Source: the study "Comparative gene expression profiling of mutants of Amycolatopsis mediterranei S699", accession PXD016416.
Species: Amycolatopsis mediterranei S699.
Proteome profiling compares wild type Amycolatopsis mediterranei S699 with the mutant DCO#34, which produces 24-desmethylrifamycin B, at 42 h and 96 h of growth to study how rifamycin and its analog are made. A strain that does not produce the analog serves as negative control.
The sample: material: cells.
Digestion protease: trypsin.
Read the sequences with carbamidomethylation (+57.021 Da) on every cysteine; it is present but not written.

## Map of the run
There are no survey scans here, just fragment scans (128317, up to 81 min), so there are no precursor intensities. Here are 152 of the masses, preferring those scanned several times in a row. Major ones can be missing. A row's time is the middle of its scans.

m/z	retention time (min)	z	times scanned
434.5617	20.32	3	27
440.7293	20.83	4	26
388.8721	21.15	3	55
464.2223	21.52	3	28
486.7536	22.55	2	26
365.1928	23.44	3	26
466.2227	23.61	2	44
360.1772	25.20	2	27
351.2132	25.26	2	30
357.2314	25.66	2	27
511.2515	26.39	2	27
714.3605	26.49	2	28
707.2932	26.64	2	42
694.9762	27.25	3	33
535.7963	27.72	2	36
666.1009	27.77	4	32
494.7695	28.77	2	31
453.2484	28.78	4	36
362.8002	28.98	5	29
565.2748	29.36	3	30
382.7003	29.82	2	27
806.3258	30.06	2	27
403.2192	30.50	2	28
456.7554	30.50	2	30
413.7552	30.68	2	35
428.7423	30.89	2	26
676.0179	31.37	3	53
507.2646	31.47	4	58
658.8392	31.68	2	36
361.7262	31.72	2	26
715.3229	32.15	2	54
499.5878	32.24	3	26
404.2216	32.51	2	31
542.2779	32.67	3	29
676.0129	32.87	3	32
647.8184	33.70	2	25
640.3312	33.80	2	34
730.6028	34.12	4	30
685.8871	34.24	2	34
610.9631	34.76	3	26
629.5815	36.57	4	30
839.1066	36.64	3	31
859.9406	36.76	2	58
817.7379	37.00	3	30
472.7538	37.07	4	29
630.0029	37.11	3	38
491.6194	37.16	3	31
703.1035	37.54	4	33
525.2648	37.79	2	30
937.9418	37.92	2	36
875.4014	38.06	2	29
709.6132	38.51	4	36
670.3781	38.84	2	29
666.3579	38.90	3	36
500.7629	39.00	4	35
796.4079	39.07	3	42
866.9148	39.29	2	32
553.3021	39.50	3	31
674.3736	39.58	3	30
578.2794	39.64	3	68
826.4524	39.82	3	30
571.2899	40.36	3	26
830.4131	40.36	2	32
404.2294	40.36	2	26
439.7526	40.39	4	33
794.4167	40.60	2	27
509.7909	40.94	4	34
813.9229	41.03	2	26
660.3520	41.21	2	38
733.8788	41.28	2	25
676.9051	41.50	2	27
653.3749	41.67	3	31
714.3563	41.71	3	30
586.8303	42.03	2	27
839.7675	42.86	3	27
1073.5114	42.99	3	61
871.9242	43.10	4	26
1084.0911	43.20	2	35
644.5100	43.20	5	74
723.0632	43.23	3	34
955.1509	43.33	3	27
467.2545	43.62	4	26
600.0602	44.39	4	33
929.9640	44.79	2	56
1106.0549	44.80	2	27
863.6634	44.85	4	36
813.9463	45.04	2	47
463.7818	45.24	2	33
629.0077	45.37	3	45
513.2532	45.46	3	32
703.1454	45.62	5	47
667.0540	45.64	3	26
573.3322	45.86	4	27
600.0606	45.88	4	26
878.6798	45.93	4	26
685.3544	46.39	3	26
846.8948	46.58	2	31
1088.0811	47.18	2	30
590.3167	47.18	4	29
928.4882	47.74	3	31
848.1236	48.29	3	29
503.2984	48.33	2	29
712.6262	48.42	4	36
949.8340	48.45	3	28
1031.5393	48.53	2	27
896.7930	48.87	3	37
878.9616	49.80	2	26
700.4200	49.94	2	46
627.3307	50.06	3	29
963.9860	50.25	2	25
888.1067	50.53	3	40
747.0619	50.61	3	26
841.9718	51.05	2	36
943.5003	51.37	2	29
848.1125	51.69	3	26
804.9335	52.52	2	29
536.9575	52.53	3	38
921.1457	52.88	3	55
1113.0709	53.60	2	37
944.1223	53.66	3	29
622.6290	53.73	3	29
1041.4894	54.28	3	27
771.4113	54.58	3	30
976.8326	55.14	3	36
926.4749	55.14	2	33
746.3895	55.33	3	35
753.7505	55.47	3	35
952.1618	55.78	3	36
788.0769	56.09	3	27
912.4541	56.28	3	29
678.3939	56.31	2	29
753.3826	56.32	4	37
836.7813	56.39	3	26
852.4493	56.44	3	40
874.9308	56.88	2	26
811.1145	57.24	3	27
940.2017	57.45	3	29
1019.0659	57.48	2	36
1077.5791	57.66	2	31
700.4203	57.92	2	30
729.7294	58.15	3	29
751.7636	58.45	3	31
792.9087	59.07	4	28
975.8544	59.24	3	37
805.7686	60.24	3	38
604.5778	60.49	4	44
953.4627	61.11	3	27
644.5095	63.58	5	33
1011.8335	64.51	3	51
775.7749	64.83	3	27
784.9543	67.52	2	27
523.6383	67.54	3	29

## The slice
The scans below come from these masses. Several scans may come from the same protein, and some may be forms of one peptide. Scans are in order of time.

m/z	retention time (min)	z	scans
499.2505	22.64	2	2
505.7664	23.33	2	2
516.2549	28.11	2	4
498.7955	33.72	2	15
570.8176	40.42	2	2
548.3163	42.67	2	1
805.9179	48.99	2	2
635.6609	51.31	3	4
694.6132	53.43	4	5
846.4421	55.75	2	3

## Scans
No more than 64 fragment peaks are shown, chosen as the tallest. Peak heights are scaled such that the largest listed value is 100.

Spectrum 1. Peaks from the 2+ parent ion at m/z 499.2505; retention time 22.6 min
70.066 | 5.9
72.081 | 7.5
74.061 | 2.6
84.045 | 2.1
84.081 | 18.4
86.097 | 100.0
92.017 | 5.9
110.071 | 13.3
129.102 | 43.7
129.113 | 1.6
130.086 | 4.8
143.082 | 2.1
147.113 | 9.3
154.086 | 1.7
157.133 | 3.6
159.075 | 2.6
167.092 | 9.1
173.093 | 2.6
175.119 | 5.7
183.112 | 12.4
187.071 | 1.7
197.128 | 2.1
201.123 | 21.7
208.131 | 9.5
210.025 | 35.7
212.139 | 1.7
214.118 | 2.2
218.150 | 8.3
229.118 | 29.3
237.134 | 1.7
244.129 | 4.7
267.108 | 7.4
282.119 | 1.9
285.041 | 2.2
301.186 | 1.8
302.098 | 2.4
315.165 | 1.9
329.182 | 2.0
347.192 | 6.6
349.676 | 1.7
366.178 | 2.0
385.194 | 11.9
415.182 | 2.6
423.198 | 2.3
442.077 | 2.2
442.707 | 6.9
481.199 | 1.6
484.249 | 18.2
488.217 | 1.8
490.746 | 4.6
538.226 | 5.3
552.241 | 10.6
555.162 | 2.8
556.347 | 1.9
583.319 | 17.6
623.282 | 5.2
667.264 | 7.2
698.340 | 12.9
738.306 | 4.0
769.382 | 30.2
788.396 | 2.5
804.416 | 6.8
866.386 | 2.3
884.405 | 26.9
Peptide: LDADVHEAK
Match probability: 99%
Source protein: Aldo/keto reductase (RAM_24935, A0A9R0NZJ5)
Fragment annotation:
m/z 147.113: y1
m/z 218.150: y2
m/z 347.192: y3
m/z 484.249: y4
m/z 583.319: y5
m/z 698.340: y6
m/z 349.676: y6^2+
m/z 769.382: y7
m/z 385.194: y7^2+
m/z 884.405: y8
m/z 442.707: y8^2+
m/z 229.118: b2
m/z 415.182: b4
m/z 129.102: y1-H2O
m/z 130.086: y1-NH3
m/z 329.182: y3-H2O
m/z 866.386: y8-H2O
m/z 201.123: a2
m/z 159.075: DA-CO internal
m/z 187.071: DA internal
m/z 237.134: VH internal
m/z 267.108: HE internal
m/z 302.098: DAD internal
m/z 366.178: VHE internal
m/z 423.198: ADVH internal
m/z 72.081: imm(V)
m/z 84.045: imm(E-H2O)
m/z 84.081: imm(K-NH3)
m/z 86.097: imm(L/I)
m/z 110.071: imm(H)

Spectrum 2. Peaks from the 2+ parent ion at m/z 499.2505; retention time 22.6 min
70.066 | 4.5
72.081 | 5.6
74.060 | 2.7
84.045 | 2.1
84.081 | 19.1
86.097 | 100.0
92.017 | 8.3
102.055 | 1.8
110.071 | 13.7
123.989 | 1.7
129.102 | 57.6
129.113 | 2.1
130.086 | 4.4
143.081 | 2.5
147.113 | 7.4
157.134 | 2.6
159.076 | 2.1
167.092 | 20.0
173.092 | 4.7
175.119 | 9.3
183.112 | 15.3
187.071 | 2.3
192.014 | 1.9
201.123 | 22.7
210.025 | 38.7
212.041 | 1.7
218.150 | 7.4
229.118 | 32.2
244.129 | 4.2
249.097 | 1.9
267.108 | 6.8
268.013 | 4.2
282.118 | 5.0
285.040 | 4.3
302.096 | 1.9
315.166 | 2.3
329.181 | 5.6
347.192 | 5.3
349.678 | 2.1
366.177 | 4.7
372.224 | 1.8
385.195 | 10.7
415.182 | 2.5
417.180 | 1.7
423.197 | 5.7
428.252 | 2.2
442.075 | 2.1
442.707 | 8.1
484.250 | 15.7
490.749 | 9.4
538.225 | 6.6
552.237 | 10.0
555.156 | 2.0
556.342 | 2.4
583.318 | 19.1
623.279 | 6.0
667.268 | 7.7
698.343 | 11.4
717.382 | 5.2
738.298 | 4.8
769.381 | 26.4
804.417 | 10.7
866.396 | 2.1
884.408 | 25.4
The same precursor as scan 1 and at about the same time. The peaks in common include that scan's y4, y5, y6, y6^2+, y7, y7^2+, y8 and y8^2+.
Peptide: LDADVHEAK
Match probability: 99%
Source protein: Aldo/keto reductase (RAM_24935, A0A9R0NZJ5)
Fragment annotation:
m/z 147.113: y1
m/z 218.150: y2
m/z 347.192: y3
m/z 484.250: y4
m/z 583.318: y5
m/z 698.343: y6
m/z 349.678: y6^2+
m/z 769.381: y7
m/z 385.195: y7^2+
m/z 884.408: y8
m/z 442.707: y8^2+
m/z 229.118: b2
m/z 415.182: b4
m/z 129.102: y1-H2O
m/z 130.086: y1-NH3
m/z 329.181: y3-H2O
m/z 866.396: y8-H2O
m/z 201.123: a2
m/z 159.076: DA-CO internal
m/z 187.071: DA internal
m/z 249.097: HE-H2O internal
m/z 267.108: HE internal
m/z 302.096: DAD internal
m/z 366.177: VHE internal
m/z 423.197: ADVH internal
m/z 72.081: imm(V)
m/z 84.045: imm(E-H2O)
m/z 84.081: imm(K-NH3)
m/z 86.097: imm(L/I)
m/z 102.055: imm(E)
m/z 110.071: imm(H)

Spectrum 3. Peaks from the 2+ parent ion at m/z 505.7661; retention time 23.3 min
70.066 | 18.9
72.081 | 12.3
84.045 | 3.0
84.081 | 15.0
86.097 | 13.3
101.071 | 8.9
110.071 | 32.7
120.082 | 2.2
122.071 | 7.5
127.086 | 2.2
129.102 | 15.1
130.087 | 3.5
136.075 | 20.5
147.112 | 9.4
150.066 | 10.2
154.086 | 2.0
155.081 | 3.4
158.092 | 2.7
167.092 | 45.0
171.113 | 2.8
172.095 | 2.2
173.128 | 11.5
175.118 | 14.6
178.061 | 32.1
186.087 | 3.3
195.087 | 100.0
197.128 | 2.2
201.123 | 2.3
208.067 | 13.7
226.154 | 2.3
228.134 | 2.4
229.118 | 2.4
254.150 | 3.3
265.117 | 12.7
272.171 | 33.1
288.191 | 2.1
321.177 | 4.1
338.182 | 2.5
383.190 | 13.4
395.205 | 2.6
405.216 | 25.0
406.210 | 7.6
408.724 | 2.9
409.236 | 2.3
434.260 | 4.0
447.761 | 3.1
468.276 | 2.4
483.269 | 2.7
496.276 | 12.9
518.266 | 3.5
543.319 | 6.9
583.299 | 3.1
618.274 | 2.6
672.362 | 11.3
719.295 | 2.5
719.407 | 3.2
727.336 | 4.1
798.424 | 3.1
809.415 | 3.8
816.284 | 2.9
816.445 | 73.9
Peptide: GHPGVEISSK
Match probability: 98%
Source protein: Aldo/keto reductase (RAM_24935, A0A9R0NZJ5)
Fragment annotation:
m/z 147.112: y1
m/z 321.177: y3
m/z 434.260: y4
m/z 816.445: y8
m/z 408.724: y8^2+
m/z 195.087: b2
m/z 129.102: y1-H2O
m/z 130.087: y1-NH3
m/z 167.092: a2
m/z 127.086: PG-CO internal
m/z 155.081: PG internal
m/z 173.128: IS-CO internal
m/z 201.123: IS internal
m/z 229.118: VE internal
m/z 254.150: PGV internal
m/z 383.190: PGVE internal
m/z 496.276: PGVEI internal
m/z 70.066: imm(P)
m/z 72.081: imm(V)
m/z 84.045: imm(E-H2O)
m/z 84.081: imm(K-NH3)
m/z 86.097: imm(L/I)
m/z 110.071: imm(H)

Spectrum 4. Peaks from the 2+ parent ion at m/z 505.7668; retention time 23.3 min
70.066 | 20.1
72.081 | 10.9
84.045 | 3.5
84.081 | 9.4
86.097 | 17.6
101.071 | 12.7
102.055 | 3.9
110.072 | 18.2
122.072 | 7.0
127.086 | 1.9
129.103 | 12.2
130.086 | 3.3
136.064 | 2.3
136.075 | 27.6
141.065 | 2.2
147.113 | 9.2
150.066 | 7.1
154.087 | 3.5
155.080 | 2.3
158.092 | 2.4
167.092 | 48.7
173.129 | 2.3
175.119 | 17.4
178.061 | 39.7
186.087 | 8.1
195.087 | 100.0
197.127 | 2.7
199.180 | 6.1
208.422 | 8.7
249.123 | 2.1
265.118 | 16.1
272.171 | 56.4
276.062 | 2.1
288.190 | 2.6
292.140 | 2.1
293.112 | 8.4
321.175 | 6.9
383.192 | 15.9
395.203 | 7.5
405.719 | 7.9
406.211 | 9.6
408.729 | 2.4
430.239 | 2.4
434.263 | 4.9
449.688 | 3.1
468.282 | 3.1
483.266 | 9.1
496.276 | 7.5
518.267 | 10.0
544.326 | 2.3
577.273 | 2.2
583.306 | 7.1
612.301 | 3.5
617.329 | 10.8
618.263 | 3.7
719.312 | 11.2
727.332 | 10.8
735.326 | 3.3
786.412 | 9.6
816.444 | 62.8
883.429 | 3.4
The same precursor as scan 3 and at about the same time. Recurring here: scan 3's b2, y1, y3, y4, y8 and y8^2+.
Peptide: GHPGVEISSK
Match probability: 98%
Source protein: Aldo/keto reductase (RAM_24935, A0A9R0NZJ5)
Fragment annotation:
m/z 147.113: y1
m/z 321.175: y3
m/z 434.263: y4
m/z 816.444: y8
m/z 408.729: y8^2+
m/z 195.087: b2
m/z 292.140: b3
m/z 577.273: b6
m/z 129.103: y1-H2O
m/z 130.086: y1-NH3
m/z 167.092: a2
m/z 127.086: PG-CO internal
m/z 155.080: PG internal
m/z 383.192: PGVE internal
m/z 496.276: PGVEI internal
m/z 583.306: PGVEIS internal
m/z 70.066: imm(P)
m/z 72.081: imm(V)
m/z 84.045: imm(E-H2O)
m/z 84.081: imm(K-NH3)
m/z 86.097: imm(L/I)
m/z 102.055: imm(E)
m/z 110.072: imm(H)

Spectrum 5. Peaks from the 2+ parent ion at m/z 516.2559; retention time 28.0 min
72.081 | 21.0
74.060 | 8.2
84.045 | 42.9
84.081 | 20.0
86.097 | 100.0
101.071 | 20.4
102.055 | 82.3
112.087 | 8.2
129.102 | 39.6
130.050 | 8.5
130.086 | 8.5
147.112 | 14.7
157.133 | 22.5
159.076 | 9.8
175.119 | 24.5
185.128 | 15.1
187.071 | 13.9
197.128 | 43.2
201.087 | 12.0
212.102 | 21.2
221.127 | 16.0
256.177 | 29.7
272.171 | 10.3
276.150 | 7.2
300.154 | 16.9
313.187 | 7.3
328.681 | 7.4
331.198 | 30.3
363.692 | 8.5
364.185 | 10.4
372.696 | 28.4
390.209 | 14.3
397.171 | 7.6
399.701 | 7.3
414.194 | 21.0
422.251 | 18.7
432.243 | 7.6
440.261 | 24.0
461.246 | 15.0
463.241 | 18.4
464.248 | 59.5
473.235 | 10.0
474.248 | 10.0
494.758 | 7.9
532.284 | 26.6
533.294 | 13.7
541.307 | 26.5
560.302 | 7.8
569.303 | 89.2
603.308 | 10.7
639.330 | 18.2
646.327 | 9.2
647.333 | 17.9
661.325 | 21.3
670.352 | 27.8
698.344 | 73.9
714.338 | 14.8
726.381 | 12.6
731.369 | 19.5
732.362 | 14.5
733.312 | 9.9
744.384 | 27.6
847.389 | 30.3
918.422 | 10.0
Peptide: LADAEAAGTGR
Match probability: 90%
Source protein: Short-chain dehydrogenase/reductase SDR (RAM_27755, A0A9R0P0F8)
Fragment annotation:
m/z 175.119: y1
m/z 390.209: y4
m/z 461.246: y5
m/z 532.284: y6
m/z 661.325: y7
m/z 732.362: y8
m/z 847.389: y9
m/z 918.422: y10
m/z 185.128: b2
m/z 300.154: b3
m/z 157.133: a2
m/z 74.060: imm(T)
m/z 84.045: imm(E-H2O)
m/z 86.097: imm(L/I)
m/z 102.055: imm(E)
m/z 112.087: imm(R-NH3)

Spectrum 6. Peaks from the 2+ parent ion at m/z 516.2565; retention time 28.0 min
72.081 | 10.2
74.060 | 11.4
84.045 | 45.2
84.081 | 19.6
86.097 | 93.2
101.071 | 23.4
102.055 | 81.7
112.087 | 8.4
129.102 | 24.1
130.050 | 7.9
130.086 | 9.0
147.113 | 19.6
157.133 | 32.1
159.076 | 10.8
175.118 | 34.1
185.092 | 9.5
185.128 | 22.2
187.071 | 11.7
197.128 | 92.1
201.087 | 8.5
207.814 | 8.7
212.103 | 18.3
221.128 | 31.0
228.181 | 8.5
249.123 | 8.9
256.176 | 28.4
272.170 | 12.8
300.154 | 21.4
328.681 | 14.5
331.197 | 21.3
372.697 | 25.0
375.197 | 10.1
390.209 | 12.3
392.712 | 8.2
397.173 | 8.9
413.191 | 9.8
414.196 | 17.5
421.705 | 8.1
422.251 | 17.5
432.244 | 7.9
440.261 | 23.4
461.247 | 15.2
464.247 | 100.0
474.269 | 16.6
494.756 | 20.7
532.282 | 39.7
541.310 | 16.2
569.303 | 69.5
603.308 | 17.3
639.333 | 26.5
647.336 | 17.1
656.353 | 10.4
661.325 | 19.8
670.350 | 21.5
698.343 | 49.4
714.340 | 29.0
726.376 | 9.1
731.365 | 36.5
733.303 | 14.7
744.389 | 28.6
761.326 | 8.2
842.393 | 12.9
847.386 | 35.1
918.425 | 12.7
Same precursor as scan 5 and at about the same time. Recurring here: scan 5's b3, y1, y4, y5, y6, y7, y9 and y10.
Peptide: LADAEAAGTGR
Match probability: 90%
Source protein: Short-chain dehydrogenase/reductase SDR (RAM_27755, A0A9R0P0F8)
Fragment annotation:
m/z 175.118: y1
m/z 390.209: y4
m/z 461.247: y5
m/z 532.282: y6
m/z 661.325: y7
m/z 847.386: y9
m/z 918.425: y10
m/z 185.128: b2
m/z 300.154: b3
m/z 157.133: a2
m/z 74.060: imm(T)
m/z 84.045: imm(E-H2O)
m/z 86.097: imm(L/I)
m/z 102.055: imm(E)
m/z 112.087: imm(R-NH3)

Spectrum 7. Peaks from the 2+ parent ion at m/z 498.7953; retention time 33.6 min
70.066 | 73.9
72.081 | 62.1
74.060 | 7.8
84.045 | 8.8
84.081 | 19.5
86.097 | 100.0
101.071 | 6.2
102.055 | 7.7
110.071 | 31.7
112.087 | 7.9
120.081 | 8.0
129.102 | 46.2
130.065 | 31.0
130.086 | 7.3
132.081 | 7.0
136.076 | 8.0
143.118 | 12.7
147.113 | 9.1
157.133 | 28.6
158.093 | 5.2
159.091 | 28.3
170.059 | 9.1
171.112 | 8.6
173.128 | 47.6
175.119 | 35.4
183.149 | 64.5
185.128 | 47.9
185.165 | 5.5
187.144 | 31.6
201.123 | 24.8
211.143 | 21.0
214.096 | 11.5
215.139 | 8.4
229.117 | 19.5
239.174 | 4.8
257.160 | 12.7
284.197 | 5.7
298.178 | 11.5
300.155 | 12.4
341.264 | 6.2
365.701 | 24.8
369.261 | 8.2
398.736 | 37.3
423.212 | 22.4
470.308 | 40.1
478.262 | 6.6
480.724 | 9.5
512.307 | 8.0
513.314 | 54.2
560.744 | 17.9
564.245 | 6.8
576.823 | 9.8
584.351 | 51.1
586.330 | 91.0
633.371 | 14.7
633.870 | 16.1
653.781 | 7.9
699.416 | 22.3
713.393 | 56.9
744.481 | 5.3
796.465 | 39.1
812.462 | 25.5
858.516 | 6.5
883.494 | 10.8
Peptide: LAVEAPAAVR
Match probability: 99%
Source protein: Aldo/keto reductase (RAM_24935, A0A9R0NZJ5)
Fragment annotation:
m/z 175.119: y1
m/z 513.314: y5
m/z 257.160: y5^2+
m/z 584.351: y6
m/z 713.393: y7
m/z 812.462: y8
m/z 883.494: y9
m/z 185.128: b2
m/z 284.197: b3
m/z 158.093: y1-NH3
m/z 157.133: a2
m/z 300.155: AVE internal
m/z 70.066: imm(P)
m/z 72.081: imm(V)
m/z 84.045: imm(E-H2O)
m/z 86.097: imm(L/I)
m/z 102.055: imm(E)
m/z 112.087: imm(R-NH3)
Looks chimeric with: SIPISPQVR, 2+, precursor 498.80. Ions: b2 201.123, b3 298.178, y5 586.330, y6 699.416, y7 796.465

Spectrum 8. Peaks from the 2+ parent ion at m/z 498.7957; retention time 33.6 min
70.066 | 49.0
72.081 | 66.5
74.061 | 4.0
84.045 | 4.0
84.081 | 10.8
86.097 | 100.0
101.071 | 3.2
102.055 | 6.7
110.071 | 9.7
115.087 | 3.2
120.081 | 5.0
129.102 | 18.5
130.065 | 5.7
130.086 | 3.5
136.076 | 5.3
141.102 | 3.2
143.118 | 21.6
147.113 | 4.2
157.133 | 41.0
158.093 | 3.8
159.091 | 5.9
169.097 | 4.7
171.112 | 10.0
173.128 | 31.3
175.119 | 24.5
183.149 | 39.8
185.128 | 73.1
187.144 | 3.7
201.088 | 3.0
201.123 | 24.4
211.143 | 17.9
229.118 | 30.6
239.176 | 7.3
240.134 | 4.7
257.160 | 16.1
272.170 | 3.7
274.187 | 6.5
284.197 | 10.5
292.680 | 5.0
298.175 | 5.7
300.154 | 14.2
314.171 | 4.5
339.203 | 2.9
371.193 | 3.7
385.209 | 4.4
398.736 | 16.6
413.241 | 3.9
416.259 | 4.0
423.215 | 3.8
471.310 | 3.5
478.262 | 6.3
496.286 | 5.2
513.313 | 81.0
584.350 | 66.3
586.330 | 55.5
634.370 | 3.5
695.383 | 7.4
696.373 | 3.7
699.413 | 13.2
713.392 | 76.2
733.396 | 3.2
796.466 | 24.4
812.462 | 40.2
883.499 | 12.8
The same precursor as scan 7 and at about the same time. Shared peaks include that scan's b3, y1, y5, y5^2+, y6, y7, y8 and y9.
Peptide: LAVEAPAAVR
Match probability: 99%
Source protein: Aldo/keto reductase (RAM_24935, A0A9R0NZJ5)
Fragment annotation:
m/z 175.119: y1
m/z 274.187: y2
m/z 416.259: y4
m/z 513.313: y5
m/z 257.160: y5^2+
m/z 584.350: y6
m/z 292.680: y6^2+
m/z 713.392: y7
m/z 812.462: y8
m/z 883.499: y9
m/z 185.128: b2
m/z 284.197: b3
m/z 413.241: b4
m/z 158.093: y1-NH3
m/z 496.286: y5-NH3
m/z 695.383: y7-H2O
m/z 696.373: y7-NH3
m/z 157.133: a2
m/z 141.102: AP-CO internal
m/z 143.118: AV-CO internal
m/z 169.097: AP internal
m/z 171.112: AV internal
m/z 201.088: EA internal
m/z 229.118: VE internal
m/z 240.134: APA internal
m/z 300.154: AVE internal
m/z 339.203: PAAV internal
m/z 371.193: AVEA internal
m/z 70.066: imm(P)
m/z 72.081: imm(V)
m/z 84.045: imm(E-H2O)
m/z 86.097: imm(L/I)
m/z 102.055: imm(E)
Looks chimeric with: SIPISPQVR, 2+, precursor 498.80. Ions: b2 201.123, b3 298.175, y5 586.330, y6 699.413, y7 796.466

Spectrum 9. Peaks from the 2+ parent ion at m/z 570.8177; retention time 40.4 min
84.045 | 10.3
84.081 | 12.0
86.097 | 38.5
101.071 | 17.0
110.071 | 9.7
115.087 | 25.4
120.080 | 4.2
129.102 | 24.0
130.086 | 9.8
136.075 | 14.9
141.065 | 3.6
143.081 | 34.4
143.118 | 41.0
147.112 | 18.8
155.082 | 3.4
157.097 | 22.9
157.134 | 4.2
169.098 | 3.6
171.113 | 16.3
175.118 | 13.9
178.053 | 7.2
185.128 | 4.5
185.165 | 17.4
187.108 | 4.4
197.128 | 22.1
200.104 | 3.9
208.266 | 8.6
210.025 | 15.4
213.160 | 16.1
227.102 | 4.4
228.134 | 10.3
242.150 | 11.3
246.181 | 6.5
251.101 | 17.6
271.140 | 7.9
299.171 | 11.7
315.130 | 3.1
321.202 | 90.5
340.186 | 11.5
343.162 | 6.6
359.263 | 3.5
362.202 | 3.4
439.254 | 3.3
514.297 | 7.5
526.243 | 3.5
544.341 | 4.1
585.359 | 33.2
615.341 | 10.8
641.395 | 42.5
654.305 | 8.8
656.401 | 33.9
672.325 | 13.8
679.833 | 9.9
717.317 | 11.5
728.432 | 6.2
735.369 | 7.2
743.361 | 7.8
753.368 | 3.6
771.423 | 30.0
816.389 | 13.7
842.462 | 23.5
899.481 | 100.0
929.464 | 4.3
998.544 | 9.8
Peptide: AAVGADAPELVK
Match probability: 99%
Source protein: Coproporphyrin III ferrochelatase (hemH, A0A9R0NZJ9)
Fragment annotation:
m/z 147.112: y1
m/z 246.181: y2
m/z 359.263: y3
m/z 585.359: y5
m/z 656.401: y6
m/z 771.423: y7
m/z 842.462: y8
m/z 899.481: y9
m/z 998.544: y10
m/z 143.081: b2
m/z 242.150: b3
m/z 299.171: b4
m/z 129.102: y1-H2O
m/z 130.086: y1-NH3
m/z 115.087: a2
m/z 228.134: AVG internal
m/z 315.130: GADA internal
m/z 340.186: PEL internal
m/z 343.162: VGAD internal
m/z 439.254: PELV internal
m/z 84.045: imm(E-H2O)
m/z 84.081: imm(K-NH3)
m/z 86.097: imm(L/I)

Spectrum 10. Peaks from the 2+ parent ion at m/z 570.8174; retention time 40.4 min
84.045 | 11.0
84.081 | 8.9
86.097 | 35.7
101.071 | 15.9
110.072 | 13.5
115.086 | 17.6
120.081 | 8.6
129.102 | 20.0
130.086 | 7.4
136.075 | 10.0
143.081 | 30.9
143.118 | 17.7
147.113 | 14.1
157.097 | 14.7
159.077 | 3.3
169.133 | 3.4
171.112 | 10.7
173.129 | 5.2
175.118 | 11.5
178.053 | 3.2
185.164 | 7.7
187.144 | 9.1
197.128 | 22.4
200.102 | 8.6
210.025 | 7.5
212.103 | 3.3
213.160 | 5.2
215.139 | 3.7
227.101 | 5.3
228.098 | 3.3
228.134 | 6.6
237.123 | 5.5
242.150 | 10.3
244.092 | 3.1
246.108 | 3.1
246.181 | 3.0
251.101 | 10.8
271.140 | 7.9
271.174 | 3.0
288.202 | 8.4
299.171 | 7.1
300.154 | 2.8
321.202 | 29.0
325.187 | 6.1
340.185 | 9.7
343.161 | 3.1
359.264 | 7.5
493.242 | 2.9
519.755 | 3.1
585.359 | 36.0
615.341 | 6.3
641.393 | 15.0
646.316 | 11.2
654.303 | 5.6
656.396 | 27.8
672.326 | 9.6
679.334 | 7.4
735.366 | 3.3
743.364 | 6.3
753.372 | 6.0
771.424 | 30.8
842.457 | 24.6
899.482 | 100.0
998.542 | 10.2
The same precursor as scan 9 and at about the same time. The peaks in common include scan 9's y2, y3, y5, y6, y7, y8, y9 and y10.
Peptide: AAVGADAPELVK
Match probability: 99%
Source protein: Coproporphyrin III ferrochelatase (hemH, A0A9R0NZJ9)
Fragment annotation:
m/z 147.113: y1
m/z 246.181: y2
m/z 359.264: y3
m/z 585.359: y5
m/z 656.396: y6
m/z 771.424: y7
m/z 842.457: y8
m/z 899.482: y9
m/z 998.542: y10
m/z 143.081: b2
m/z 242.150: b3
m/z 299.171: b4
m/z 129.102: y1-H2O
m/z 130.086: y1-NH3
m/z 115.086: a2
m/z 271.174: a4
m/z 143.118: AV-CO internal
m/z 157.097: VG internal
m/z 171.112: AV internal
m/z 185.164: LV-CO internal
m/z 213.160: LV internal
m/z 227.101: PE internal
m/z 228.134: AVG internal
m/z 244.092: GAD internal
m/z 340.185: PEL internal
m/z 343.161: VGAD internal
m/z 84.045: imm(E-H2O)
m/z 84.081: imm(K-NH3)
m/z 86.097: imm(L/I)

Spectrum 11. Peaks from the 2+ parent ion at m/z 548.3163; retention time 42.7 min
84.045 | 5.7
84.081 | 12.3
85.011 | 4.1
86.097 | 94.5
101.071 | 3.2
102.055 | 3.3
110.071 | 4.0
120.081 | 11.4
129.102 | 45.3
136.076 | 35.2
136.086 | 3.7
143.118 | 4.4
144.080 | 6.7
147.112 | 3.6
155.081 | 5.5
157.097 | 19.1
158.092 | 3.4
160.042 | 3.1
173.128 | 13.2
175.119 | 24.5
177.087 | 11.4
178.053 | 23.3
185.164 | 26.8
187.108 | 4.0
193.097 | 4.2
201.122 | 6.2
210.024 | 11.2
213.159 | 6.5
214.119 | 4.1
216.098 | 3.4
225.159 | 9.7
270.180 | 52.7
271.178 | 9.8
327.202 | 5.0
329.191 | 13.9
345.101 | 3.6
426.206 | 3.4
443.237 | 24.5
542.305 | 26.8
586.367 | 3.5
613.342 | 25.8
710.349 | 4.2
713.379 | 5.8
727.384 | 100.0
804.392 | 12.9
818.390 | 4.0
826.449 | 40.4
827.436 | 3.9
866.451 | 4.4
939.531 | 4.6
Peptide: GVLVNAVNPGR
Match probability: 99%
Source protein: Short-chain dehydrogenase/reductase SDR (RAM_27755, A0A9R0P0F8)
Fragment annotation:
m/z 175.119: y1
m/z 329.191: y3
m/z 443.237: y4
m/z 542.305: y5
m/z 613.342: y6
m/z 727.384: y7
m/z 826.449: y8
m/z 939.531: y9
m/z 157.097: b2
m/z 270.180: b3
m/z 158.092: y1-NH3
m/z 426.206: y4-NH3
m/z 710.349: y7-NH3
m/z 129.102: a2
m/z 155.081: PG internal
m/z 185.164: VL-CO internal
m/z 213.159: VL internal
m/z 214.119: VN internal
m/z 327.202: LVN internal
m/z 86.097: imm(L/I)

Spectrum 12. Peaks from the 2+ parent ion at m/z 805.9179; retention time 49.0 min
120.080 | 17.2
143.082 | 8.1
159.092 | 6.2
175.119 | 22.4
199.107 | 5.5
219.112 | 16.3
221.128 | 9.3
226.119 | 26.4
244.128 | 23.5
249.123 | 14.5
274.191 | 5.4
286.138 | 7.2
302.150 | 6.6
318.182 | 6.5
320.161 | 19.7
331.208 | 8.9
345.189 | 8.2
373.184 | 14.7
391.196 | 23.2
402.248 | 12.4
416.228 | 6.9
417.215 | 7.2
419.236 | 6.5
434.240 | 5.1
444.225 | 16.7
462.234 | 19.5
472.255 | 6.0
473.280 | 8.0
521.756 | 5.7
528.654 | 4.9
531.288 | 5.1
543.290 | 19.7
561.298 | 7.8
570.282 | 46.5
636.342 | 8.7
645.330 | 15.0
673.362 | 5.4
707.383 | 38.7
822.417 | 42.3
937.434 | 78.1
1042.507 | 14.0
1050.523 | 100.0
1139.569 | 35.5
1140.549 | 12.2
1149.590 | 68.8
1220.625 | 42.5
Peptide: AATFAVLDDAYAAGVR
Match probability: 90%
Source protein: Aldo/keto reductase (RAM_24935, A0A9R0NZJ5)
Fragment annotation:
m/z 175.119: y1
m/z 274.191: y2
m/z 331.208: y3
m/z 402.248: y4
m/z 473.280: y5
m/z 636.342: y6
m/z 707.383: y7
m/z 822.417: y8
m/z 937.434: y9
m/z 1050.523: y10
m/z 1149.590: y11
m/z 1220.625: y12
m/z 143.082: b2
m/z 244.128: b3
m/z 391.196: b4
m/z 462.234: b5
m/z 561.298: b6
m/z 226.119: b3-H2O
m/z 373.184: b4-H2O
m/z 444.225: b5-H2O
m/z 543.290: b6-H2O
m/z 434.240: a5
m/z 219.112: FA internal
m/z 221.128: TF-CO internal
m/z 249.123: TF internal
m/z 302.150: ATF-H2O internal
m/z 318.182: FAV internal
m/z 320.161: ATF internal
m/z 120.080: imm(F)
Looks chimeric with: GELGDPPGGWPEPFR, 2+, precursor 805.88. Ions: y3 419.236, y5 645.330, y9 1042.507, y10 1139.569

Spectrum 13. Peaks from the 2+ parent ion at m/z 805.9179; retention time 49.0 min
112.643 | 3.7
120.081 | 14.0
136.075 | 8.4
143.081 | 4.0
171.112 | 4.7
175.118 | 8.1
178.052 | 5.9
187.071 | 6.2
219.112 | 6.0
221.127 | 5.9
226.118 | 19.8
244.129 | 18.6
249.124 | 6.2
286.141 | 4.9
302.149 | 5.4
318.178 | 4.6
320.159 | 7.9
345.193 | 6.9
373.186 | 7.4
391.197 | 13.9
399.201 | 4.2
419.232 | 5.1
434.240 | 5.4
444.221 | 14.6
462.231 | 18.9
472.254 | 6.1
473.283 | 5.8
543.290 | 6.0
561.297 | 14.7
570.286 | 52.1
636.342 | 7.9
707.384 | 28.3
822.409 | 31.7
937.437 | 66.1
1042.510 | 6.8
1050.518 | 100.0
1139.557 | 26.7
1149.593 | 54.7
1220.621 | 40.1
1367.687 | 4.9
Same precursor as scan 12 and at about the same time. The peaks in common include that scan's y5, y6, y7, y8, y9, y10, y11 and y12.
Peptide: AATFAVLDDAYAAGVR
Match probability: 90%
Source protein: Aldo/keto reductase (RAM_24935, A0A9R0NZJ5)
Fragment annotation:
m/z 175.118: y1
m/z 473.283: y5
m/z 636.342: y6
m/z 707.384: y7
m/z 822.409: y8
m/z 937.437: y9
m/z 1050.518: y10
m/z 1149.593: y11
m/z 1220.621: y12
m/z 1367.687: y13
m/z 143.081: b2
m/z 244.129: b3
m/z 391.197: b4
m/z 462.231: b5
m/z 561.297: b6
m/z 226.118: b3-H2O
m/z 373.186: b4-H2O
m/z 444.221: b5-H2O
m/z 543.290: b6-H2O
m/z 434.240: a5
m/z 171.112: AV internal
m/z 187.071: DA internal
m/z 219.112: FA internal
m/z 221.127: TF-CO internal
m/z 249.124: TF internal
m/z 302.149: ATF-H2O internal
m/z 318.178: FAV internal
m/z 320.159: ATF internal
m/z 120.081: imm(F)
m/z 136.075: imm(Y)

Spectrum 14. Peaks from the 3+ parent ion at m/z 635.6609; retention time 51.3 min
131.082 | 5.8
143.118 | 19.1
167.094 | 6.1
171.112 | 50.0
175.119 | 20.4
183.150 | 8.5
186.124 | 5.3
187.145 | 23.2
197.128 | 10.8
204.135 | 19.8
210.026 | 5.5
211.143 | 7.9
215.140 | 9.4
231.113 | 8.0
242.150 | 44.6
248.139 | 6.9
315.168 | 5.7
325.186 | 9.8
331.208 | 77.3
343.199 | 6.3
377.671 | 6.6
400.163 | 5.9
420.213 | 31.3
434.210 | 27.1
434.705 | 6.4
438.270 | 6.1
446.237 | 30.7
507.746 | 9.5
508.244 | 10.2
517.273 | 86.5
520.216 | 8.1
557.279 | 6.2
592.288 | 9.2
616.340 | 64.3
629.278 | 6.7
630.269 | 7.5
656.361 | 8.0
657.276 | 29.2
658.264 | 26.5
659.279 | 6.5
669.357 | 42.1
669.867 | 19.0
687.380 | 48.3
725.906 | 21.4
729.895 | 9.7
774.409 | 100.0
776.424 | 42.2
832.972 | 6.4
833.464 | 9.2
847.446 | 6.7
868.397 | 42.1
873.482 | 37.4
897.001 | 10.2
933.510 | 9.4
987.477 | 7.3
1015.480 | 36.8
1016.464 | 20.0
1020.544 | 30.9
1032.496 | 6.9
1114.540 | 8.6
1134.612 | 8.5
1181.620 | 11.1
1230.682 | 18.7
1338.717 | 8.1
Peptide: QFFDHPLFVSAVADGVR
Match probability: 99%
Source protein: Coproporphyrin III ferrochelatase (hemH, A0A9R0NZJ9)
Fragment annotation:
m/z 175.119: y1
m/z 331.208: y3
m/z 446.237: y4
m/z 517.273: y5
m/z 616.340: y6
m/z 687.380: y7
m/z 774.409: y8
m/z 873.482: y9
m/z 1020.544: y10
m/z 1230.682: y12
m/z 1032.496: b8
m/z 520.216: b4-H2O
m/z 657.276: b5-H2O
m/z 658.264: b5-NH3
m/z 377.671: b6-H2O^2+
m/z 868.397: b7-NH3
m/z 434.210: b7-H2O^2+
m/z 434.705: b7-NH3^2+
m/z 507.746: b8-H2O^2+
m/z 1114.540: b9-NH3
m/z 557.279: b9-H2O^2+
m/z 248.139: a2
m/z 143.118: AV-CO internal
m/z 171.112: AV internal
m/z 183.150: PL-CO internal
m/z 211.143: PL internal
m/z 242.150: AVA internal
m/z 400.163: FDH internal
m/z 508.244: b8-H2O^2+ iso1

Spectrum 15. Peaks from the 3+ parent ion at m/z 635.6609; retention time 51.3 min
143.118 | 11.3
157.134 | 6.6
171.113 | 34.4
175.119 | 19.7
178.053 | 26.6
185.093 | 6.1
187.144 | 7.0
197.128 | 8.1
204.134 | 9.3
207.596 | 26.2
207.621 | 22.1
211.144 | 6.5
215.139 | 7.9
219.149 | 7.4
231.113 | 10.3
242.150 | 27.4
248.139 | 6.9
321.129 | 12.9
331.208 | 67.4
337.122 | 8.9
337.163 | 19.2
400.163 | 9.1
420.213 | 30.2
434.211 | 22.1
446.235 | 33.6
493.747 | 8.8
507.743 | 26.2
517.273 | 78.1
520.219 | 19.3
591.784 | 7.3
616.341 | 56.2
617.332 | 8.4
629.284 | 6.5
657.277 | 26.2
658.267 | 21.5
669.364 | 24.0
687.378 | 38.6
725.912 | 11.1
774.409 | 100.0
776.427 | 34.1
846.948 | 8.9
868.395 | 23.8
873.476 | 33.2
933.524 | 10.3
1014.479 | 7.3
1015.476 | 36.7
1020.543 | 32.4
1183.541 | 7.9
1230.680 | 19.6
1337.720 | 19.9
The same precursor as scan 14 and at about the same time. Recurring here: that scan's y4, y5, y6, y7, y8, y9, y10 and y12.
Peptide: QFFDHPLFVSAVADGVR
Match probability: 99%
Source protein: Coproporphyrin III ferrochelatase (hemH, A0A9R0NZJ9)
Fragment annotation:
m/z 175.119: y1
m/z 331.208: y3
m/z 446.235: y4
m/z 517.273: y5
m/z 616.341: y6
m/z 687.378: y7
m/z 774.409: y8
m/z 873.476: y9
m/z 1020.543: y10
m/z 1230.680: y12
m/z 669.364: y7-H2O
m/z 520.219: b4-H2O
m/z 657.277: b5-H2O
m/z 658.267: b5-NH3
m/z 868.395: b7-NH3
m/z 434.211: b7-H2O^2+
m/z 1014.479: b8-H2O
m/z 507.743: b8-H2O^2+
m/z 248.139: a2
m/z 143.118: AV-CO internal
m/z 171.113: AV internal
m/z 211.144: PL internal
m/z 242.150: AVA internal
m/z 400.163: FDH internal

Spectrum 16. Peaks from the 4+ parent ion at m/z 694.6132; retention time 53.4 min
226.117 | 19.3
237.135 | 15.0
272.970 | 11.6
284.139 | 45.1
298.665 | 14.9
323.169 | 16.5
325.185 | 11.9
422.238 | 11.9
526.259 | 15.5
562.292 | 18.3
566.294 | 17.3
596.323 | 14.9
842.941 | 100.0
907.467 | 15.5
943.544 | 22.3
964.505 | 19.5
Peptide: SGPPQVPWLEPDIVDHLDALHAGGVR
Match probability: 60%
Source protein: Coproporphyrin III ferrochelatase (hemH, A0A9R0NZJ9), if the peptide is right
Fragment annotation:
m/z 596.323: y6
m/z 298.665: y6^2+
m/z 842.941: y16^2+
m/z 562.292: y16^3+
m/z 907.467: y17^2+
m/z 566.294: b6
m/z 226.117: PQ internal
m/z 284.139: PW internal
m/z 323.169: PPQ internal
m/z 325.185: PQV internal
m/z 422.238: PPQV internal

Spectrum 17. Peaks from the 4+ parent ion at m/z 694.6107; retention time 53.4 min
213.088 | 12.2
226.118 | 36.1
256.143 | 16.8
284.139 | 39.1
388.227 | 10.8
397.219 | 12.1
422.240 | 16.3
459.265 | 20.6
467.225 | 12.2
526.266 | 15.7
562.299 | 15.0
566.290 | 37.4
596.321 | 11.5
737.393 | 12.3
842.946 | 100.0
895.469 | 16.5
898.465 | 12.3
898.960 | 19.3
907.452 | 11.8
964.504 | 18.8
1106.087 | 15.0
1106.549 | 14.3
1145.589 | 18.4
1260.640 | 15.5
Peptide: SGPPQVPWLEPDIVDHLDALHAGGVR
Match probability: 90%
Source protein: Coproporphyrin III ferrochelatase (hemH, A0A9R0NZJ9)
Fragment annotation:
m/z 388.227: y4
m/z 459.265: y5
m/z 596.321: y6
m/z 895.469: y9
m/z 1260.640: y12
m/z 842.946: y16^2+
m/z 562.299: y16^3+
m/z 907.452: y17^2+
m/z 737.393: y20^3+
m/z 467.225: b5
m/z 566.290: b6
m/z 898.465: y17-H2O^2+
m/z 898.960: y17-NH3^2+
m/z 213.088: PD internal
m/z 226.118: PQ internal
m/z 256.143: PW-CO internal
m/z 284.139: PW internal
m/z 397.219: PWL internal
m/z 422.240: PPQV internal
m/z 526.266: PWLE internal

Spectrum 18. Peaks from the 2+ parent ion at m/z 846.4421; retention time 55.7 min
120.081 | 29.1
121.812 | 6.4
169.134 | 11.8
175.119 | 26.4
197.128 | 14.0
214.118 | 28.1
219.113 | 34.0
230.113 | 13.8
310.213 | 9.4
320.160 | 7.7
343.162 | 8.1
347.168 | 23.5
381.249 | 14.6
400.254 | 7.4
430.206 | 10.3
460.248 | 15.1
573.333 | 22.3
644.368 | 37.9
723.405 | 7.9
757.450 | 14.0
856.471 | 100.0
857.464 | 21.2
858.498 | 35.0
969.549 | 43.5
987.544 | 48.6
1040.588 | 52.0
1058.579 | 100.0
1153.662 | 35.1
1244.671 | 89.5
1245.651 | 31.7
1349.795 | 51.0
Peptide: FATQWAETLALLGDR
Match probability: 99%
Source protein: Aldo/keto reductase (RAM_24935, A0A9R0NZJ5)
Fragment annotation:
m/z 175.119: y1
m/z 347.168: y3
m/z 460.248: y4
m/z 573.333: y5
m/z 644.368: y6
m/z 757.450: y7
m/z 858.498: y8
m/z 987.544: y9
m/z 1058.579: y10
m/z 1244.671: y11
m/z 219.113: b2
m/z 320.160: b3
m/z 969.549: y9-H2O
m/z 1040.588: y10-H2O
m/z 430.206: b4-H2O
m/z 230.113: TQ internal
m/z 120.081: imm(F)

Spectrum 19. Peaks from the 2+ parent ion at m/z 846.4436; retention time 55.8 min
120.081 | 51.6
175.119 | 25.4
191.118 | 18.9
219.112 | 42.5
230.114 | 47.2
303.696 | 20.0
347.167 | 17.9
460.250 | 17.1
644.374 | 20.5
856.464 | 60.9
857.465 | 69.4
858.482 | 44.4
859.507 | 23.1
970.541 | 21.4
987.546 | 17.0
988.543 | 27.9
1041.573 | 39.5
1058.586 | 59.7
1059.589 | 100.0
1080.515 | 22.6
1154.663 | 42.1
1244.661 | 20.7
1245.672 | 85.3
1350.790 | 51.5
The same precursor as scan 18 and at about the same time. Shared peaks include that scan's b2, y1, y3, y4, y6, y9, y10 and y11.
Peptide: FATQWAETLALLGDR
Match probability: 99%
Source protein: Aldo/keto reductase (RAM_24935, A0A9R0NZJ5)
Fragment annotation:
m/z 175.119: y1
m/z 347.167: y3
m/z 460.250: y4
m/z 644.374: y6
m/z 987.546: y9
m/z 1058.586: y10
m/z 1244.661: y11
m/z 219.112: b2
m/z 191.118: a2
m/z 120.081: imm(F)

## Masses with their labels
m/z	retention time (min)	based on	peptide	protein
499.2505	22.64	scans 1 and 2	LDADVHEAK	Aldo/keto reductase (A0A9R0NZJ5)
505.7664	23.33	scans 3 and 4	GHPGVEISSK	Aldo/keto reductase (A0A9R0NZJ5)
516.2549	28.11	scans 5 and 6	LADAEAAGTGR	Short-chain dehydrogenase/reductase SDR (A0A9R0P0F8)
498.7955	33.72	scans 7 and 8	LAVEAPAAVR	Aldo/keto reductase (A0A9R0NZJ5)
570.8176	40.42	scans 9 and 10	AAVGADAPELVK	hemH
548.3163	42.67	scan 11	GVLVNAVNPGR	Short-chain dehydrogenase/reductase SDR (A0A9R0P0F8)
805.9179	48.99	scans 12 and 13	AATFAVLDDAYAAGVR	Aldo/keto reductase (A0A9R0NZJ5)
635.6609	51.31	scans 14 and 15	QFFDHPLFVSAVADGVR	hemH
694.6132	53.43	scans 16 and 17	SGPPQVPWLEPDIVDHLDALHAGGVR	hemH
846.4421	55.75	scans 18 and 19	FATQWAETLALLGDR	Aldo/keto reductase (A0A9R0NZJ5)

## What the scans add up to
- Scans 1, 2, 3, 4, 7, 8, 12, 13, 18 and 19: 5 peptides of Aldo/keto reductase (RAM_24935, A0A9R0NZJ5). These scans cover residues 38-53, 76-85, 96-104, 111-125 and 226-235 of its 311 residues.
- Scans 5, 6 and 11: 2 peptides of Short-chain dehydrogenase/reductase SDR (RAM_27755, A0A9R0P0F8). These scans cover residues 34-44 and 164-174 of its 218 residues.
- Scans 9, 10, 14, 15 and 17: 3 peptides of Coproporphyrin III ferrochelatase (hemH, A0A9R0NZJ9). These scans cover residues 130-141, 144-160 and 227-252 of its 347 residues. Scan 16 may belong here too.